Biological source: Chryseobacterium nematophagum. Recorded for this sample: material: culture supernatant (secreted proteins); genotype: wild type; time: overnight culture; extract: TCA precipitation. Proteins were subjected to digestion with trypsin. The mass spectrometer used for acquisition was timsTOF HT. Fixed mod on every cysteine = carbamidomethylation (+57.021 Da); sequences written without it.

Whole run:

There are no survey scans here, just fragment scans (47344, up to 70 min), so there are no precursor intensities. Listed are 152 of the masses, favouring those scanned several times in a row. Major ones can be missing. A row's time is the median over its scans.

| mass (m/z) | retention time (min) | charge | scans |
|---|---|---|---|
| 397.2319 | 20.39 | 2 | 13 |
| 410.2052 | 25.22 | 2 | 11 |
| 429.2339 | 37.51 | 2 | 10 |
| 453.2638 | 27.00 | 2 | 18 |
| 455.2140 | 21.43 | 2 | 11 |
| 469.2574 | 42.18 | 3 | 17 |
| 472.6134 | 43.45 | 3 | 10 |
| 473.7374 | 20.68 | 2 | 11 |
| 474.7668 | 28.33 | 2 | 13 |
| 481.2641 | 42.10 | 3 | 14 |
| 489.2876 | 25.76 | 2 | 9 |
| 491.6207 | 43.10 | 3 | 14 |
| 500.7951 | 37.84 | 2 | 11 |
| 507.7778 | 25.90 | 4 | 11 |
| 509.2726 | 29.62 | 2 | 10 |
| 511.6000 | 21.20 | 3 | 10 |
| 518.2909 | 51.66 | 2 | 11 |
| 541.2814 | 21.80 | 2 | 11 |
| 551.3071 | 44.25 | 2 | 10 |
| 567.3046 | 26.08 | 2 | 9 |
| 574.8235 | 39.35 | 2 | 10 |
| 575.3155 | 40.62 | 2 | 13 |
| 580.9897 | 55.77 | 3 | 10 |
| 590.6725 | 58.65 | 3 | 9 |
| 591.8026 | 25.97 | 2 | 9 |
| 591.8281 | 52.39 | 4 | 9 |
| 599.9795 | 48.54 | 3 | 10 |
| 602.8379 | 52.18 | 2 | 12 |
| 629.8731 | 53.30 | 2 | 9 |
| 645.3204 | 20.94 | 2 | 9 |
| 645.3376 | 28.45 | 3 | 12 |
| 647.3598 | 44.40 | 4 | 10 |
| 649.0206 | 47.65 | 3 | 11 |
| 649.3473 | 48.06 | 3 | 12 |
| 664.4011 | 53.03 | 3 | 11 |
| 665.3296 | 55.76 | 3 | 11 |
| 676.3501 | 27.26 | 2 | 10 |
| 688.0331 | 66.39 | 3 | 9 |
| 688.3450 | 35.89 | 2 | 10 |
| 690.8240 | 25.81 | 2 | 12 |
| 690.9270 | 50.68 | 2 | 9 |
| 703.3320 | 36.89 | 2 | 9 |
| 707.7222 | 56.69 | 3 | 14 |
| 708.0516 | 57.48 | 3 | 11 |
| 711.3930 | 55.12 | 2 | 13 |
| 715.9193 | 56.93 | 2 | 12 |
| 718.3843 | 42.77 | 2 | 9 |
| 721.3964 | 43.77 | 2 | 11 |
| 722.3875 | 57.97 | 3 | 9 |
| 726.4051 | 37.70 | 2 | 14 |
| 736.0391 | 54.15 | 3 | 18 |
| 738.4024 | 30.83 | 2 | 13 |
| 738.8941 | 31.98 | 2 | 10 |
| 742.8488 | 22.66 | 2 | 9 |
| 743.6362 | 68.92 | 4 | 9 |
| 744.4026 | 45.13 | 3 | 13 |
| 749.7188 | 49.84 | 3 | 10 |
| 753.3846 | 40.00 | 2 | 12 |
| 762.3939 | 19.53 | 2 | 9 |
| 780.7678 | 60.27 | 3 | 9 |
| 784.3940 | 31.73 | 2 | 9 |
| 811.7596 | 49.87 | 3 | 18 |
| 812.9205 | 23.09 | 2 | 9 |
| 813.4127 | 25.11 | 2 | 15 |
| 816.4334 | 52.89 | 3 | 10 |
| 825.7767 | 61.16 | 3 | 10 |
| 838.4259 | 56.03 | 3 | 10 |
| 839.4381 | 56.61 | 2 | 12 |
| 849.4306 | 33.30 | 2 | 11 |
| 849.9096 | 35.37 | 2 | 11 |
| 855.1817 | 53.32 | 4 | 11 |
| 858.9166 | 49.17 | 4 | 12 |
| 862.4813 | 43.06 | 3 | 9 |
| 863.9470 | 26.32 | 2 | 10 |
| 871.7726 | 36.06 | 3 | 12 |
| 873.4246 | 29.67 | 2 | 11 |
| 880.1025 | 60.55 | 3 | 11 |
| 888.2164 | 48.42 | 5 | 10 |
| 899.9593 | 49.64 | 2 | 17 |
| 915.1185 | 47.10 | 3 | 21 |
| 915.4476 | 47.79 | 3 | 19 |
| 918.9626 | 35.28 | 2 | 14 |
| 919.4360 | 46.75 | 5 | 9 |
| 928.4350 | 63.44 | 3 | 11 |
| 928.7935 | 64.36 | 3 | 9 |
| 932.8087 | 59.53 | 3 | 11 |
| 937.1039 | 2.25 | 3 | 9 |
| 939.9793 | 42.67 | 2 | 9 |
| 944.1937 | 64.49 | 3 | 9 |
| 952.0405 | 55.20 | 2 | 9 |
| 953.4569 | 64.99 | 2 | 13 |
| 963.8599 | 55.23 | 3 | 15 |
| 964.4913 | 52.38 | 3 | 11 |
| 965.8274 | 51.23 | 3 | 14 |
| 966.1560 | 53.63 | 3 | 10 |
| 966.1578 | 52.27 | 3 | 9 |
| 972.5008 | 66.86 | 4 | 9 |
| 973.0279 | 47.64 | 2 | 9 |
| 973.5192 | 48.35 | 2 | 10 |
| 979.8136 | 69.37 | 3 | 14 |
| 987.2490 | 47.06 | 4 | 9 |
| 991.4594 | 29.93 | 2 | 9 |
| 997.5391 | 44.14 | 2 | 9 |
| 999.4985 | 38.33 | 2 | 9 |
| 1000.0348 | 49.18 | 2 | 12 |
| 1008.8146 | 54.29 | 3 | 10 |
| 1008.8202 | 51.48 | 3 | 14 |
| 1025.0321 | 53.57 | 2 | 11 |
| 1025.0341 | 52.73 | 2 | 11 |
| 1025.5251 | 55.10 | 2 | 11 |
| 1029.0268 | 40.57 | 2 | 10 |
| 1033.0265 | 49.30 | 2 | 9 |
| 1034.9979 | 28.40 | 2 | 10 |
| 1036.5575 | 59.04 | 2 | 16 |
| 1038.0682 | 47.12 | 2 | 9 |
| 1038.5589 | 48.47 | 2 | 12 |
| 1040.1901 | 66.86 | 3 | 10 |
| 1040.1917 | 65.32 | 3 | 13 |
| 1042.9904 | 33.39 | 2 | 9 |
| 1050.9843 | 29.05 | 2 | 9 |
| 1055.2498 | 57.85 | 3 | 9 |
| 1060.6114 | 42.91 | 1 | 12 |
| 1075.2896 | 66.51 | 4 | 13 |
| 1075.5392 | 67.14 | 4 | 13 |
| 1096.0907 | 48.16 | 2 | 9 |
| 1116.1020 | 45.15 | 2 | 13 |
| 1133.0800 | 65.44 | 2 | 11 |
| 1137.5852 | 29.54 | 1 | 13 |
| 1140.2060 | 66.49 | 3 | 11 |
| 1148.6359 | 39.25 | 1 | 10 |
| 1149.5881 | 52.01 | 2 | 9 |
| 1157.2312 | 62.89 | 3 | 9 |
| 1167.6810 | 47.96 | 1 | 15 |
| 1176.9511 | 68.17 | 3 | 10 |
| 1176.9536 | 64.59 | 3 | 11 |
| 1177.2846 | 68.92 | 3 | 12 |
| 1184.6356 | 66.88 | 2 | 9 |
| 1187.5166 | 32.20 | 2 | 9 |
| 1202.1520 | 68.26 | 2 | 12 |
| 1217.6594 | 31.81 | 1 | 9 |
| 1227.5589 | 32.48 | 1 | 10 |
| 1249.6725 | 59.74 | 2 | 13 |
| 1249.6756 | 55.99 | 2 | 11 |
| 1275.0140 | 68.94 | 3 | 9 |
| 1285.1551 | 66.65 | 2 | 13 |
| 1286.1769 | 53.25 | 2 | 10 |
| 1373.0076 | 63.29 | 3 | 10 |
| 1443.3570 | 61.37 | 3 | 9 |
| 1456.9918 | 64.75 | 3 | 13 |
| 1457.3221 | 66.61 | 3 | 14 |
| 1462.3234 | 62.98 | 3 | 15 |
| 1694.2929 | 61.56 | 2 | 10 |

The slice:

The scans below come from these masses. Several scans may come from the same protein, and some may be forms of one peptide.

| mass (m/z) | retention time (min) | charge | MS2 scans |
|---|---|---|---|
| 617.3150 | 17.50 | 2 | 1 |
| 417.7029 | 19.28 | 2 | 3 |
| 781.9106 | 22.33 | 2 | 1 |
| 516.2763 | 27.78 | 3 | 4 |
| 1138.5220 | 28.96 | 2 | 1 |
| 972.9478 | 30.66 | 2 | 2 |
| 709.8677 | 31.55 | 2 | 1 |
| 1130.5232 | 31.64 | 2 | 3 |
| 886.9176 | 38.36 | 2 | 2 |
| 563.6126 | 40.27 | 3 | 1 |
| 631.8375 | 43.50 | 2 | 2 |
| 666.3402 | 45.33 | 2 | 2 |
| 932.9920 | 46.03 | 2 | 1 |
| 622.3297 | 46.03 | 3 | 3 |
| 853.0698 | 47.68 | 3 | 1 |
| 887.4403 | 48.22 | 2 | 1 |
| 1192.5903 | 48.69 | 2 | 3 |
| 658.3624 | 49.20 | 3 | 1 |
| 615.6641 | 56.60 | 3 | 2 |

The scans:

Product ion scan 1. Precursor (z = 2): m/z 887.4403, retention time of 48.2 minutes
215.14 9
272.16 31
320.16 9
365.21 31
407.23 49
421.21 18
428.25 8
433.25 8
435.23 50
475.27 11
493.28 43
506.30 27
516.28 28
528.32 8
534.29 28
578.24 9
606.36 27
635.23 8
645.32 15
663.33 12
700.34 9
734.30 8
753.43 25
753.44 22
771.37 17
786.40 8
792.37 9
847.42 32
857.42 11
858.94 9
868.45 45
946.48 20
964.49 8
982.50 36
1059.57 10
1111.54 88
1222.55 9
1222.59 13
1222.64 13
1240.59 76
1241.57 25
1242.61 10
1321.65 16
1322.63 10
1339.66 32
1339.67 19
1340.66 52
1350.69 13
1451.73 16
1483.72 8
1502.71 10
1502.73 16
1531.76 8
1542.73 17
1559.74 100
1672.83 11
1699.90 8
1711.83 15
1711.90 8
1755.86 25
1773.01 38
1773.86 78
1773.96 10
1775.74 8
Match: TLGYVEENDFIQFAK
Conf.: almost certain, 99%
What each peak is:
ion	m/z
b2	215.14
b3	272.16
y3	365.21
a4	407.23
LGYV internal	433.25
b4	435.23
y4	493.28
a5	506.30
b5-H2O	516.28
b5	534.29
y5	606.36
b6-H2O	645.32
b6	663.33
y6	753.43
y13-H2O²⁺	771.37
b7	792.37
y7	868.45
y8-H2O	964.49
y8	982.50
y9	1111.54
y10-H2O	1222.59
y10	1240.59
y11-H2O	1321.65
y11-NH3	1322.63
y11	1339.66
y11+i	1340.66
y12	1502.71
y13-NH3	1542.73
y13	1559.74
y14	1672.83
parent	1773.86

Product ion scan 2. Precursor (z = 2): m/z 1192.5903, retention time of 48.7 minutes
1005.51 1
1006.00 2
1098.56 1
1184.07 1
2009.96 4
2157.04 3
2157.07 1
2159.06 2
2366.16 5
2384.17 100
Match: NIFPLQNVGDYYNSHFINTK
Conf.: about even, 60%
Other contenders: none of these (about even, 40%)
What each peak is:
ion	m/z
y17²⁺	1005.51
b10	1098.56
parent-NH3²⁺	1184.07
y17	2009.96
y18	2157.04
parent	2384.17

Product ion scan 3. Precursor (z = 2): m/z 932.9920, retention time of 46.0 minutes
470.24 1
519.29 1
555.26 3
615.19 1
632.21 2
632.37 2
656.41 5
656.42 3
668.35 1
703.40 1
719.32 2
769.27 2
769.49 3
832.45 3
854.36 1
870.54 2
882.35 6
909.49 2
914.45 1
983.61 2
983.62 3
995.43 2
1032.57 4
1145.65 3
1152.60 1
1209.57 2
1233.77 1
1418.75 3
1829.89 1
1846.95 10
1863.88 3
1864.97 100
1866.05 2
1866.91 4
Match: CNDNQHILTLPLTGLR
Conf.: highly likely, 90%
What each peak is:
ion	m/z
b5	632.21
y6	656.41
b6	769.27
y7	769.49
a7	854.36
y8	870.54
b7	882.35
y9	983.62
b8	995.43
b10	1209.57
y11	1233.77
parent	1864.97
Likely interfering peptide: NLNQNEEIQLIYNMK, 2+, precursor 932.47. Ions: b4 470.24, y4 555.26, y5 668.35, y7 909.49

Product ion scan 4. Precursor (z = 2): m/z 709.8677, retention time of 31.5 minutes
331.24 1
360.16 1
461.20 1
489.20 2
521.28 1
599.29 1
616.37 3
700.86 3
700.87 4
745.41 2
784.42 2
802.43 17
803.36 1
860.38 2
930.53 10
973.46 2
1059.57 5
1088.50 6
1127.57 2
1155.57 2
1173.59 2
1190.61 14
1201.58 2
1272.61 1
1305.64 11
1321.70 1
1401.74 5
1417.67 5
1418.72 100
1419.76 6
Match: IDMEKGEGLDLAK
Conf.: almost certain, 99%
What each peak is:
ion	m/z
y3	331.24
b3	360.16
a4	461.20
b4	489.20
y10-H2O²⁺	521.28
b5-H2O	599.29
y6	616.37
parent-H2O²⁺	700.86
y7	745.41
y8-H2O	784.42
y8	802.43
b7	803.36
b8	860.38
y9	930.53
b9	973.46
y10	1059.57
b10	1088.50
y11-NH3	1173.59
y11	1190.61
b11	1201.58
b12	1272.61
y12	1305.64
parent	1418.72

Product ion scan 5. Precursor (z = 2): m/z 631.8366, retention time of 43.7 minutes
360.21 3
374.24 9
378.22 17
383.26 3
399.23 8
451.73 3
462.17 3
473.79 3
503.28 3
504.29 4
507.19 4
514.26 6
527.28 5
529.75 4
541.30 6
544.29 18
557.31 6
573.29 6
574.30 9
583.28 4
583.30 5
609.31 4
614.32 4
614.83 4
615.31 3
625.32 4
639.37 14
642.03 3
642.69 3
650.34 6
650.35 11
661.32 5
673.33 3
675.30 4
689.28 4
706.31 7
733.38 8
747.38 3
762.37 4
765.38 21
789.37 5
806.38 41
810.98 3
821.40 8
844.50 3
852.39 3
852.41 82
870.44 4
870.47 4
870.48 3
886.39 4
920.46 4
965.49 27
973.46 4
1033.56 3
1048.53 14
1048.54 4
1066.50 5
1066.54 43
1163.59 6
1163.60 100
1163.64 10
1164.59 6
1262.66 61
Match: VPTISDFENLK
Conf.: almost certain, 99%
What each peak is:
ion	m/z
y3	374.24
y4	503.28
y10-H2O²⁺	573.29
y5	650.35
PTISDF internal	661.32
y6-H2O	747.38
y6	765.38
y7	852.41
y8	965.49
y9-H2O	1048.53
y9	1066.54
y10	1163.60
parent	1262.66

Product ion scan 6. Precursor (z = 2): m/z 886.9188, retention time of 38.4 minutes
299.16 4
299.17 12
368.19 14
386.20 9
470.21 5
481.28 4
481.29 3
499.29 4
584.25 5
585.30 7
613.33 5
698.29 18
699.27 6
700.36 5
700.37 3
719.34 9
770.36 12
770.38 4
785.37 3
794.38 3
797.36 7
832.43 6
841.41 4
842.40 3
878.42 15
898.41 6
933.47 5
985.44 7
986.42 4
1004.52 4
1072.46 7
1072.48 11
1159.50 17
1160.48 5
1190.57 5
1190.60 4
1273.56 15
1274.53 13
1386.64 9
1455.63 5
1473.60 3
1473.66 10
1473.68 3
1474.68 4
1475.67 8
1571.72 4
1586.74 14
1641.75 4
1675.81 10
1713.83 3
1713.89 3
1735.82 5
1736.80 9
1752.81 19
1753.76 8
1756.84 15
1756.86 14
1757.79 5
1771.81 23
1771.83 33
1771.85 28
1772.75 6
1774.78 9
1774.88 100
Match: not identified
Some peaks fit a peptide that may have been co-isolated: NAISLNSSSTVNNYCK, 2+, precursor 886.42. Ions: b3 299.17, b4 386.20, y3 470.21, y4 584.25, b6 613.33, y5 698.29, b7 700.36, y6 797.36, y7 898.41, y8 985.44, y10 1159.50, y12 1386.64, y13 1473.66, y14 1586.74

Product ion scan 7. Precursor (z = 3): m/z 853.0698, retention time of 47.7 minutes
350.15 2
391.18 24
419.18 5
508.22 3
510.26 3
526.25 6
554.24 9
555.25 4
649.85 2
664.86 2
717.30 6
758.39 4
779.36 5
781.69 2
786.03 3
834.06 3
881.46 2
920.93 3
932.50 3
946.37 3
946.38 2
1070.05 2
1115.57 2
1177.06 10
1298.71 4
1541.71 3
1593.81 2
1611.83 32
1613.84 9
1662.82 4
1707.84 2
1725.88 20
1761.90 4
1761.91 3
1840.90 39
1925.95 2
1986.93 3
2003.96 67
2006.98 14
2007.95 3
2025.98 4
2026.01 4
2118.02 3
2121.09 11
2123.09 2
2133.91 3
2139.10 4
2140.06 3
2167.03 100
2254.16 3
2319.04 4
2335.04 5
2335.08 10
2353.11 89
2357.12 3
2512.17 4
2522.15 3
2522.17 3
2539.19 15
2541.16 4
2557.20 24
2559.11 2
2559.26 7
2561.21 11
Match: GFWYYDNPSENIEGGTWRPLR
Conf.: highly likely, 90%
What each peak is:
ion	m/z
WY internal	350.15
b3	391.18
a4	526.25
b4	554.24
y11²⁺	649.85
b5	717.30
y20³⁺	834.06
b7	946.38
y19²⁺	1177.06
y11	1298.71
y14-H2O	1593.81
y14	1611.83
y15	1725.88
y16	1840.90
y17-NH3	1986.93
y17	2003.96
y18	2167.03
y19-H2O	2335.08
y19	2353.11
parent	2557.20

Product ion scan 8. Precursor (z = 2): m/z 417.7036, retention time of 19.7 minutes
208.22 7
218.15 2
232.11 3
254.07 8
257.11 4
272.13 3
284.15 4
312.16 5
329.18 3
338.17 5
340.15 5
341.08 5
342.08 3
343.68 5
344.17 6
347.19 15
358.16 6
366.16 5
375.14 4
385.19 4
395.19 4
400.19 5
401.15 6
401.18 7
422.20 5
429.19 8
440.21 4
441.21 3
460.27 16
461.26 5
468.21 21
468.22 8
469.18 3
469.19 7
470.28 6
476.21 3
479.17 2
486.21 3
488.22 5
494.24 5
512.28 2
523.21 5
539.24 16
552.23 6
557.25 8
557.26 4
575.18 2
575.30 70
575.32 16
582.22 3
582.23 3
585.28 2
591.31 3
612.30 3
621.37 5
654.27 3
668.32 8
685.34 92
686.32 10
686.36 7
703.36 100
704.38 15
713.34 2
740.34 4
Match: MENIEAK
Conf.: highly likely, 90%
What each peak is:
ion	m/z
y2	218.15
y3-H2O	329.18
y3	347.19
b3	375.14
y4	460.27
b4	488.22
y6-H2O	685.34
y6	703.36

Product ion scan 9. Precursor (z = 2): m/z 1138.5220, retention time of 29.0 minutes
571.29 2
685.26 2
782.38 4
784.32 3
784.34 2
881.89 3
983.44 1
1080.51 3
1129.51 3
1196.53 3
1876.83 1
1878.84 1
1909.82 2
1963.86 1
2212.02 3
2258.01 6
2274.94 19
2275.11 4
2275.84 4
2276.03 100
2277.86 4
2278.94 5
Match: NVVSGGGPNPSNPDTVVM[Oxidation]CGSSK
Conf.: highly likely, 90%
What each peak is:
ion	m/z
b7	571.29
y6	685.26
b9	782.38
y7	784.34
y17²⁺	881.89
b12	1080.51
parent-H2O²⁺	1129.51
y11	1196.53
y19	1876.83
y20	1963.86
parent	2276.03

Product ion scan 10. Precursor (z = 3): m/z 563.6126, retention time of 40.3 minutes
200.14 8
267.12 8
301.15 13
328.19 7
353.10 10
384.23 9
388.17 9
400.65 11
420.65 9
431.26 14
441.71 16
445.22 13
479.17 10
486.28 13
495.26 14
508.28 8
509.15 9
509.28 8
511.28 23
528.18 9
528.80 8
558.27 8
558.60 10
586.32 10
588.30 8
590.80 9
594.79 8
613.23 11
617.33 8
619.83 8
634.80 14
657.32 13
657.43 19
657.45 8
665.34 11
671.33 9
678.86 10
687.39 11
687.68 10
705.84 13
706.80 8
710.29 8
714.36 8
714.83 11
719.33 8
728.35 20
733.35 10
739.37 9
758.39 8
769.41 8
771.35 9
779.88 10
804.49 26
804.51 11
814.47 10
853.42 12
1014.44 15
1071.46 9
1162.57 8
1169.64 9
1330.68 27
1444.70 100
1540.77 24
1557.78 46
Match: MLDCNNHFLIGNLK
Conf.: almost certain, 99%
What each peak is:
ion	m/z
y4	431.26
y6	657.43
y11²⁺	665.34
b12-NH3²⁺	706.80
y7	804.49
y10	1169.64
y12	1444.70
y13-NH3	1540.77
y13	1557.78

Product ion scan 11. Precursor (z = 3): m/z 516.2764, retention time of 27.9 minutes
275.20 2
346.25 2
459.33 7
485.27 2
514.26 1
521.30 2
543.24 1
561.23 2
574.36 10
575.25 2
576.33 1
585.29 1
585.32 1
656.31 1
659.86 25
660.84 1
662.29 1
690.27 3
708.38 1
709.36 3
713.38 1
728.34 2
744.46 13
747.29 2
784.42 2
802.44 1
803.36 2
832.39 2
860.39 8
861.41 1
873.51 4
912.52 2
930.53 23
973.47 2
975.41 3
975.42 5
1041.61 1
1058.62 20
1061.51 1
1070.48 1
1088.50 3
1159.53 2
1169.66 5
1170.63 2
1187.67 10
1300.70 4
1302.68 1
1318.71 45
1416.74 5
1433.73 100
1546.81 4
Relative to scan 4, this peptide measures about 128.09 Da heavier. Recurring here: scan 4's b7, b8, b9 and b10. Moved by the same mass: that scan's y3 to 459.33 (y4 here), y6 to 744.46 (y7 here), y7 to 873.51 (y8 here), y8 to 930.53 (y9 here), y9 to 1058.62 (y10 here).
Match: IDMEKGEGLDLAKK
Conf.: almost certain, 99%
What each peak is:
ion	m/z
y3	346.25
y4	459.33
y10-NH3²⁺	521.30
y5	574.36
b6-H2O	656.31
y12²⁺	659.86
y7	744.46
b7	803.36
a8	832.39
b8	860.39
y8	873.51
y9-H2O	912.52
y9	930.53
b9	973.47
y10	1058.62
b10-H2O	1070.48
b10	1088.50
y11-H2O	1169.66
y11	1187.67
y12-H2O	1300.70
y12	1318.71
y13	1433.73
parent	1546.81

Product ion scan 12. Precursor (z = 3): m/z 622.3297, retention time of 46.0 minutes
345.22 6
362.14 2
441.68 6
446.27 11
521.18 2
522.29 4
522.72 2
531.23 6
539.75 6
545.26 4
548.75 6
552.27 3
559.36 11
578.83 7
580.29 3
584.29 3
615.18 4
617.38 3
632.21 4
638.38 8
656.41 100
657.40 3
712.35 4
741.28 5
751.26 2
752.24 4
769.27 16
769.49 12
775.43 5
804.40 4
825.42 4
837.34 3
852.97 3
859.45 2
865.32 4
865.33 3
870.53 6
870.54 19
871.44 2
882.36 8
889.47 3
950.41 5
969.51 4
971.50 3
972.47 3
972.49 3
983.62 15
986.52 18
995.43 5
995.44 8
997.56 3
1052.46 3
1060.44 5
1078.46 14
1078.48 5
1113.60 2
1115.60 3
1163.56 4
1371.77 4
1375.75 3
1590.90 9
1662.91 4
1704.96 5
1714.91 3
Same neutral mass as scan 3, in a different charge state and at about the same time. The peaks in common include that scan's b5, b6, b7, b8, y6, y7, y8 and y9.
Match: CNDNQHILTLPLTGLR
Conf.: almost certain, 99%
What each peak is:
ion	m/z
y3	345.22
b7²⁺	441.68
y4	446.27
b9-H2O²⁺	539.75
b9²⁺	548.75
y5	559.36
b5-NH3	615.18
y11²⁺	617.38
b5	632.21
y6	656.41
a6	741.28
b6-H2O	751.26
b6-NH3	752.24
b6	769.27
y7	769.49
y15²⁺	852.97
b7-NH3	865.33
y8	870.54
b7	882.36
y9	983.62
b8	995.43
b9-H2O	1078.48
y14	1590.90
y15	1704.96

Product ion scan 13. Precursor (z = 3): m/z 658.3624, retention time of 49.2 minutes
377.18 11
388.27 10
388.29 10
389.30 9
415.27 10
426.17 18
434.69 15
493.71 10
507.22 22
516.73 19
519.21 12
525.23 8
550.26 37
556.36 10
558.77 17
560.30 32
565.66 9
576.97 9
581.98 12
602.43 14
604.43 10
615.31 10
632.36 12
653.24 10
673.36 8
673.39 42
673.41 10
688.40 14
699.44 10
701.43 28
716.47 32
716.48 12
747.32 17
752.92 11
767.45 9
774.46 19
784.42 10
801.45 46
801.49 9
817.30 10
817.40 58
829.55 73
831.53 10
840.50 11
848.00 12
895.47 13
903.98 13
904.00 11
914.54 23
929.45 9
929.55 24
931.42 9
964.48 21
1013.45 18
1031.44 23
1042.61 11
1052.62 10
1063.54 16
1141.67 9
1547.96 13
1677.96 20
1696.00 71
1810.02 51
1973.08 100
Match: YDFFDKNTILNTIIKK
Conf.: almost certain, 99%
What each peak is:
ion	m/z
y3	388.29
y7²⁺	415.27
b8-H2O²⁺	507.22
y5	602.43
y6-NH3	699.44
y6	716.47
y13²⁺	774.46
y7	829.55
y14²⁺	848.00
b8-H2O	1013.45
b8	1031.44
y14-NH3	1677.96
y15	1810.02
parent	1973.08

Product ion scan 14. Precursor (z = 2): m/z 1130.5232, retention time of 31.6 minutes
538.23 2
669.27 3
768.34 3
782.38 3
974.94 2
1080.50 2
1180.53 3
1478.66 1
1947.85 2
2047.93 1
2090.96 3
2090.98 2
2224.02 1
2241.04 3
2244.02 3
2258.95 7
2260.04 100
Compared with scan 9, the neutral mass is about 16.00 Da lighter. The peaks in common include that scan's b9 and b12. Moved by the same mass: scan 9's y6 to 669.27, y7 to 768.34, y11 to 1180.53, y20 to 1947.85.
Match: NVVSGGGPNPSNPDTVVMCGSSK
Conf.: highly likely, 90%
What each peak is:
ion	m/z
y6	669.27
y7	768.34
b9	782.38
b12	1080.50
y11	1180.53
y14	1478.66
y20	1947.85
parent	2260.04

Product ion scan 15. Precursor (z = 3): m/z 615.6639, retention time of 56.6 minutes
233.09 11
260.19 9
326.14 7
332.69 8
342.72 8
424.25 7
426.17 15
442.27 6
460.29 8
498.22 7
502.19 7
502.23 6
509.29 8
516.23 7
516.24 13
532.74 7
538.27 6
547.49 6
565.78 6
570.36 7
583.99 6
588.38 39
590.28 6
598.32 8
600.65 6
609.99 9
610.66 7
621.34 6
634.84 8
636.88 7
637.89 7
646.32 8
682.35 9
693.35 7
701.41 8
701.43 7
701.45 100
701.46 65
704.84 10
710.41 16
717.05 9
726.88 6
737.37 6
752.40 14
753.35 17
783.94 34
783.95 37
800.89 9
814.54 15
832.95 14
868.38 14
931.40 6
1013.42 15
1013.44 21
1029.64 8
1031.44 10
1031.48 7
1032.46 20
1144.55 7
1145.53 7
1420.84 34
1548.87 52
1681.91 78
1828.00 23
Relative to scan 13, the neutral mass is about 128.10 Da lighter. Shared peaks include scan 13's b8. Shifted by that mass, divided by the ion's charge: that scan's y3 to 260.19 (y2 here), y6 to 588.38 (y5 here), y7 to 701.46 (y6 here), y13²⁺ to 710.41 (y12²⁺ here), y14²⁺ to 783.95 (y13²⁺ here).
Match: YDFFDKNTILNTIIK
Conf.: almost certain, 99%
What each peak is:
ion	m/z
y2	260.19
y6-NH3²⁺	342.72
b3	426.17
NTIL internal	442.27
b8²⁺	516.23
FFDK internal	538.27
y5-H2O	570.36
y5	588.38
parent-NH3³⁺	609.99
y11²⁺	636.88
y12-H2O²⁺	701.41
y6	701.46
y12²⁺	710.41
y13²⁺	783.95
y7	814.54
y14-NH3²⁺	832.95
b8-H2O	1013.44
y9	1029.64
b8	1031.44
b9	1144.55
y13-H2O	1548.87
y14	1681.91

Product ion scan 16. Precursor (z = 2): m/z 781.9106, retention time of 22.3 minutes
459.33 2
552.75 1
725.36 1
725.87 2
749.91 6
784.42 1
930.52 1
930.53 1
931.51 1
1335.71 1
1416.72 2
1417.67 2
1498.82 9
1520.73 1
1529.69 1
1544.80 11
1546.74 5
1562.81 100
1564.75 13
Match: IDM[Oxidation]EKGEGLDLAKK
Conf.: highly likely, 90%
What each peak is:
ion	m/z
y4	459.33
y13²⁺	725.36
parent-CH4SO²⁺	749.91
y9	930.52
parent	1562.81

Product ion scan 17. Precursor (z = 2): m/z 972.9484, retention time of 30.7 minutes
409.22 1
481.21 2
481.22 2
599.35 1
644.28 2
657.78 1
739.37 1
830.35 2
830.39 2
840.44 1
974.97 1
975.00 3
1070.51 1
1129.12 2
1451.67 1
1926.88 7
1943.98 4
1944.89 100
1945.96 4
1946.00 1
Match: GTQGHYWSSTTSGSVFSR
Conf.: highly likely, 90%
What each peak is:
ion	m/z
y3	409.22
b5	481.21
b6	644.28
y7	739.37
b7	830.35
parent	1944.89

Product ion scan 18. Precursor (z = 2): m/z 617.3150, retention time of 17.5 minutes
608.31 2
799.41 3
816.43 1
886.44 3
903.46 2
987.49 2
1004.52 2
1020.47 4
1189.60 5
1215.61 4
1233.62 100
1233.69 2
Match: TGATSGGELRER
Conf.: highly likely, 90%
What each peak is:
ion	m/z
parent-H2O²⁺	608.31
y7-NH3	799.41
y7	816.43
y8-NH3	886.44
y8	903.46
y9-NH3	987.49
y9	1004.52
parent	1233.62

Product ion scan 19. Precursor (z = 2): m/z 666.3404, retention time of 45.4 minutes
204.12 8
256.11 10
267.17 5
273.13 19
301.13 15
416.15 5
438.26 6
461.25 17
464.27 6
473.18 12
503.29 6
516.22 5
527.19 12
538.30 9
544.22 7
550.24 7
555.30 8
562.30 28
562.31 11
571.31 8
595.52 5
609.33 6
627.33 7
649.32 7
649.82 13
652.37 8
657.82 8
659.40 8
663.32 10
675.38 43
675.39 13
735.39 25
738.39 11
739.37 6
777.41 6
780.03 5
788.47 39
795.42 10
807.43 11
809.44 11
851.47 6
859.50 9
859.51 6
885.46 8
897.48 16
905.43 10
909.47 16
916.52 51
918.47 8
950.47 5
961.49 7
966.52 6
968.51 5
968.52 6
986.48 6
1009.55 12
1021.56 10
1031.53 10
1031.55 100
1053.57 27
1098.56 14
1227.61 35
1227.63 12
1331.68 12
Match: unidentified

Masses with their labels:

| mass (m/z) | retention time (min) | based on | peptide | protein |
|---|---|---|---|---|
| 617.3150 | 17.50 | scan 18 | TGATSGGELRER | Fibrobacter succinogenes major paralogous domain-containing protein (A0A3M7LB51) |
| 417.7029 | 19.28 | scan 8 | MENIEAK | msrB |
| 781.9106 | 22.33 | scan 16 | IDM[Oxidation]EKGEGLDLAKK | Thioredoxin family protein (A0A3M7LBY7) |
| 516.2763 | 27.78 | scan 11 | IDMEKGEGLDLAKK | Thioredoxin family protein (A0A3M7LBY7) |
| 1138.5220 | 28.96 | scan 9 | NVVSGGGPNPSNPDTVVM[Oxidation]CGSSK | Fibrobacter succinogenes major paralogous domain-containing protein (A0A3M7LB51) |
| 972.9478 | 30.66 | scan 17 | GTQGHYWSSTTSGSVFSR | Fibrobacter succinogenes major paralogous domain-containing protein (A0A3M7LB51) |
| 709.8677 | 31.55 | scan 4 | IDMEKGEGLDLAK | Thioredoxin family protein (A0A3M7LBY7) |
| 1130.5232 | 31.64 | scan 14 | NVVSGGGPNPSNPDTVVMCGSSK | Fibrobacter succinogenes major paralogous domain-containing protein (A0A3M7LB51) |
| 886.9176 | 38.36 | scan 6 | no label | - |
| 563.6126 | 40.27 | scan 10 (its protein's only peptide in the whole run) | MLDCNNHFLIGNLK | Ecotin (A0A3M7LAA9) (rests on one peptide) |
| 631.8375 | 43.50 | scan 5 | VPTISDFENLK | Fibrobacter succinogenes major paralogous domain-containing protein (A0A3M7LB51) |
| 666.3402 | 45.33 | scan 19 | no label | - |
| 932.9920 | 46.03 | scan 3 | CNDNQHILTLPLTGLR | Fibrobacter succinogenes major paralogous domain-containing protein (A0A3M7LB51) |
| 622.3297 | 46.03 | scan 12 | CNDNQHILTLPLTGLR | Fibrobacter succinogenes major paralogous domain-containing protein (A0A3M7LB51) |
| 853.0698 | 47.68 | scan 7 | GFWYYDNPSENIEGGTWRPLR | Fibrobacter succinogenes major paralogous domain-containing protein (A0A3M7LB51) |
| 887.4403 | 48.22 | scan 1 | TLGYVEENDFIQFAK | Thioredoxin family protein (A0A3M7LBY7) |
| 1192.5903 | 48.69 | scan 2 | NIFPLQNVGDYYNSHFINTK (uncertain) | Thioredoxin family protein (A0A3M7LBY7), if the peptide is right |
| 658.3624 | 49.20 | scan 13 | YDFFDKNTILNTIIKK | Thioredoxin family protein (A0A3M7LBY7) |
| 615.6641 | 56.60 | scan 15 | YDFFDKNTILNTIIK | Thioredoxin family protein (A0A3M7LBY7) |

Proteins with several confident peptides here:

- Scans 1, 4, 11, 13, 15 and 16: 5 peptides of Thioredoxin family protein (D1632_08000, A0A3M7LBY7). These scans cover residues 80-93, 115-129 and 223-238 of its 386 residues. Scan 2 may belong here too.
- Scans 3, 5, 7, 9, 12, 14, 17 and 18: 6 peptides of Fibrobacter succinogenes major paralogous domain-containing protein (D1632_06105, A0A3M7LB51). These scans cover residues 118-138, 356-378, 453-463 and 490-535 of its 572 residues.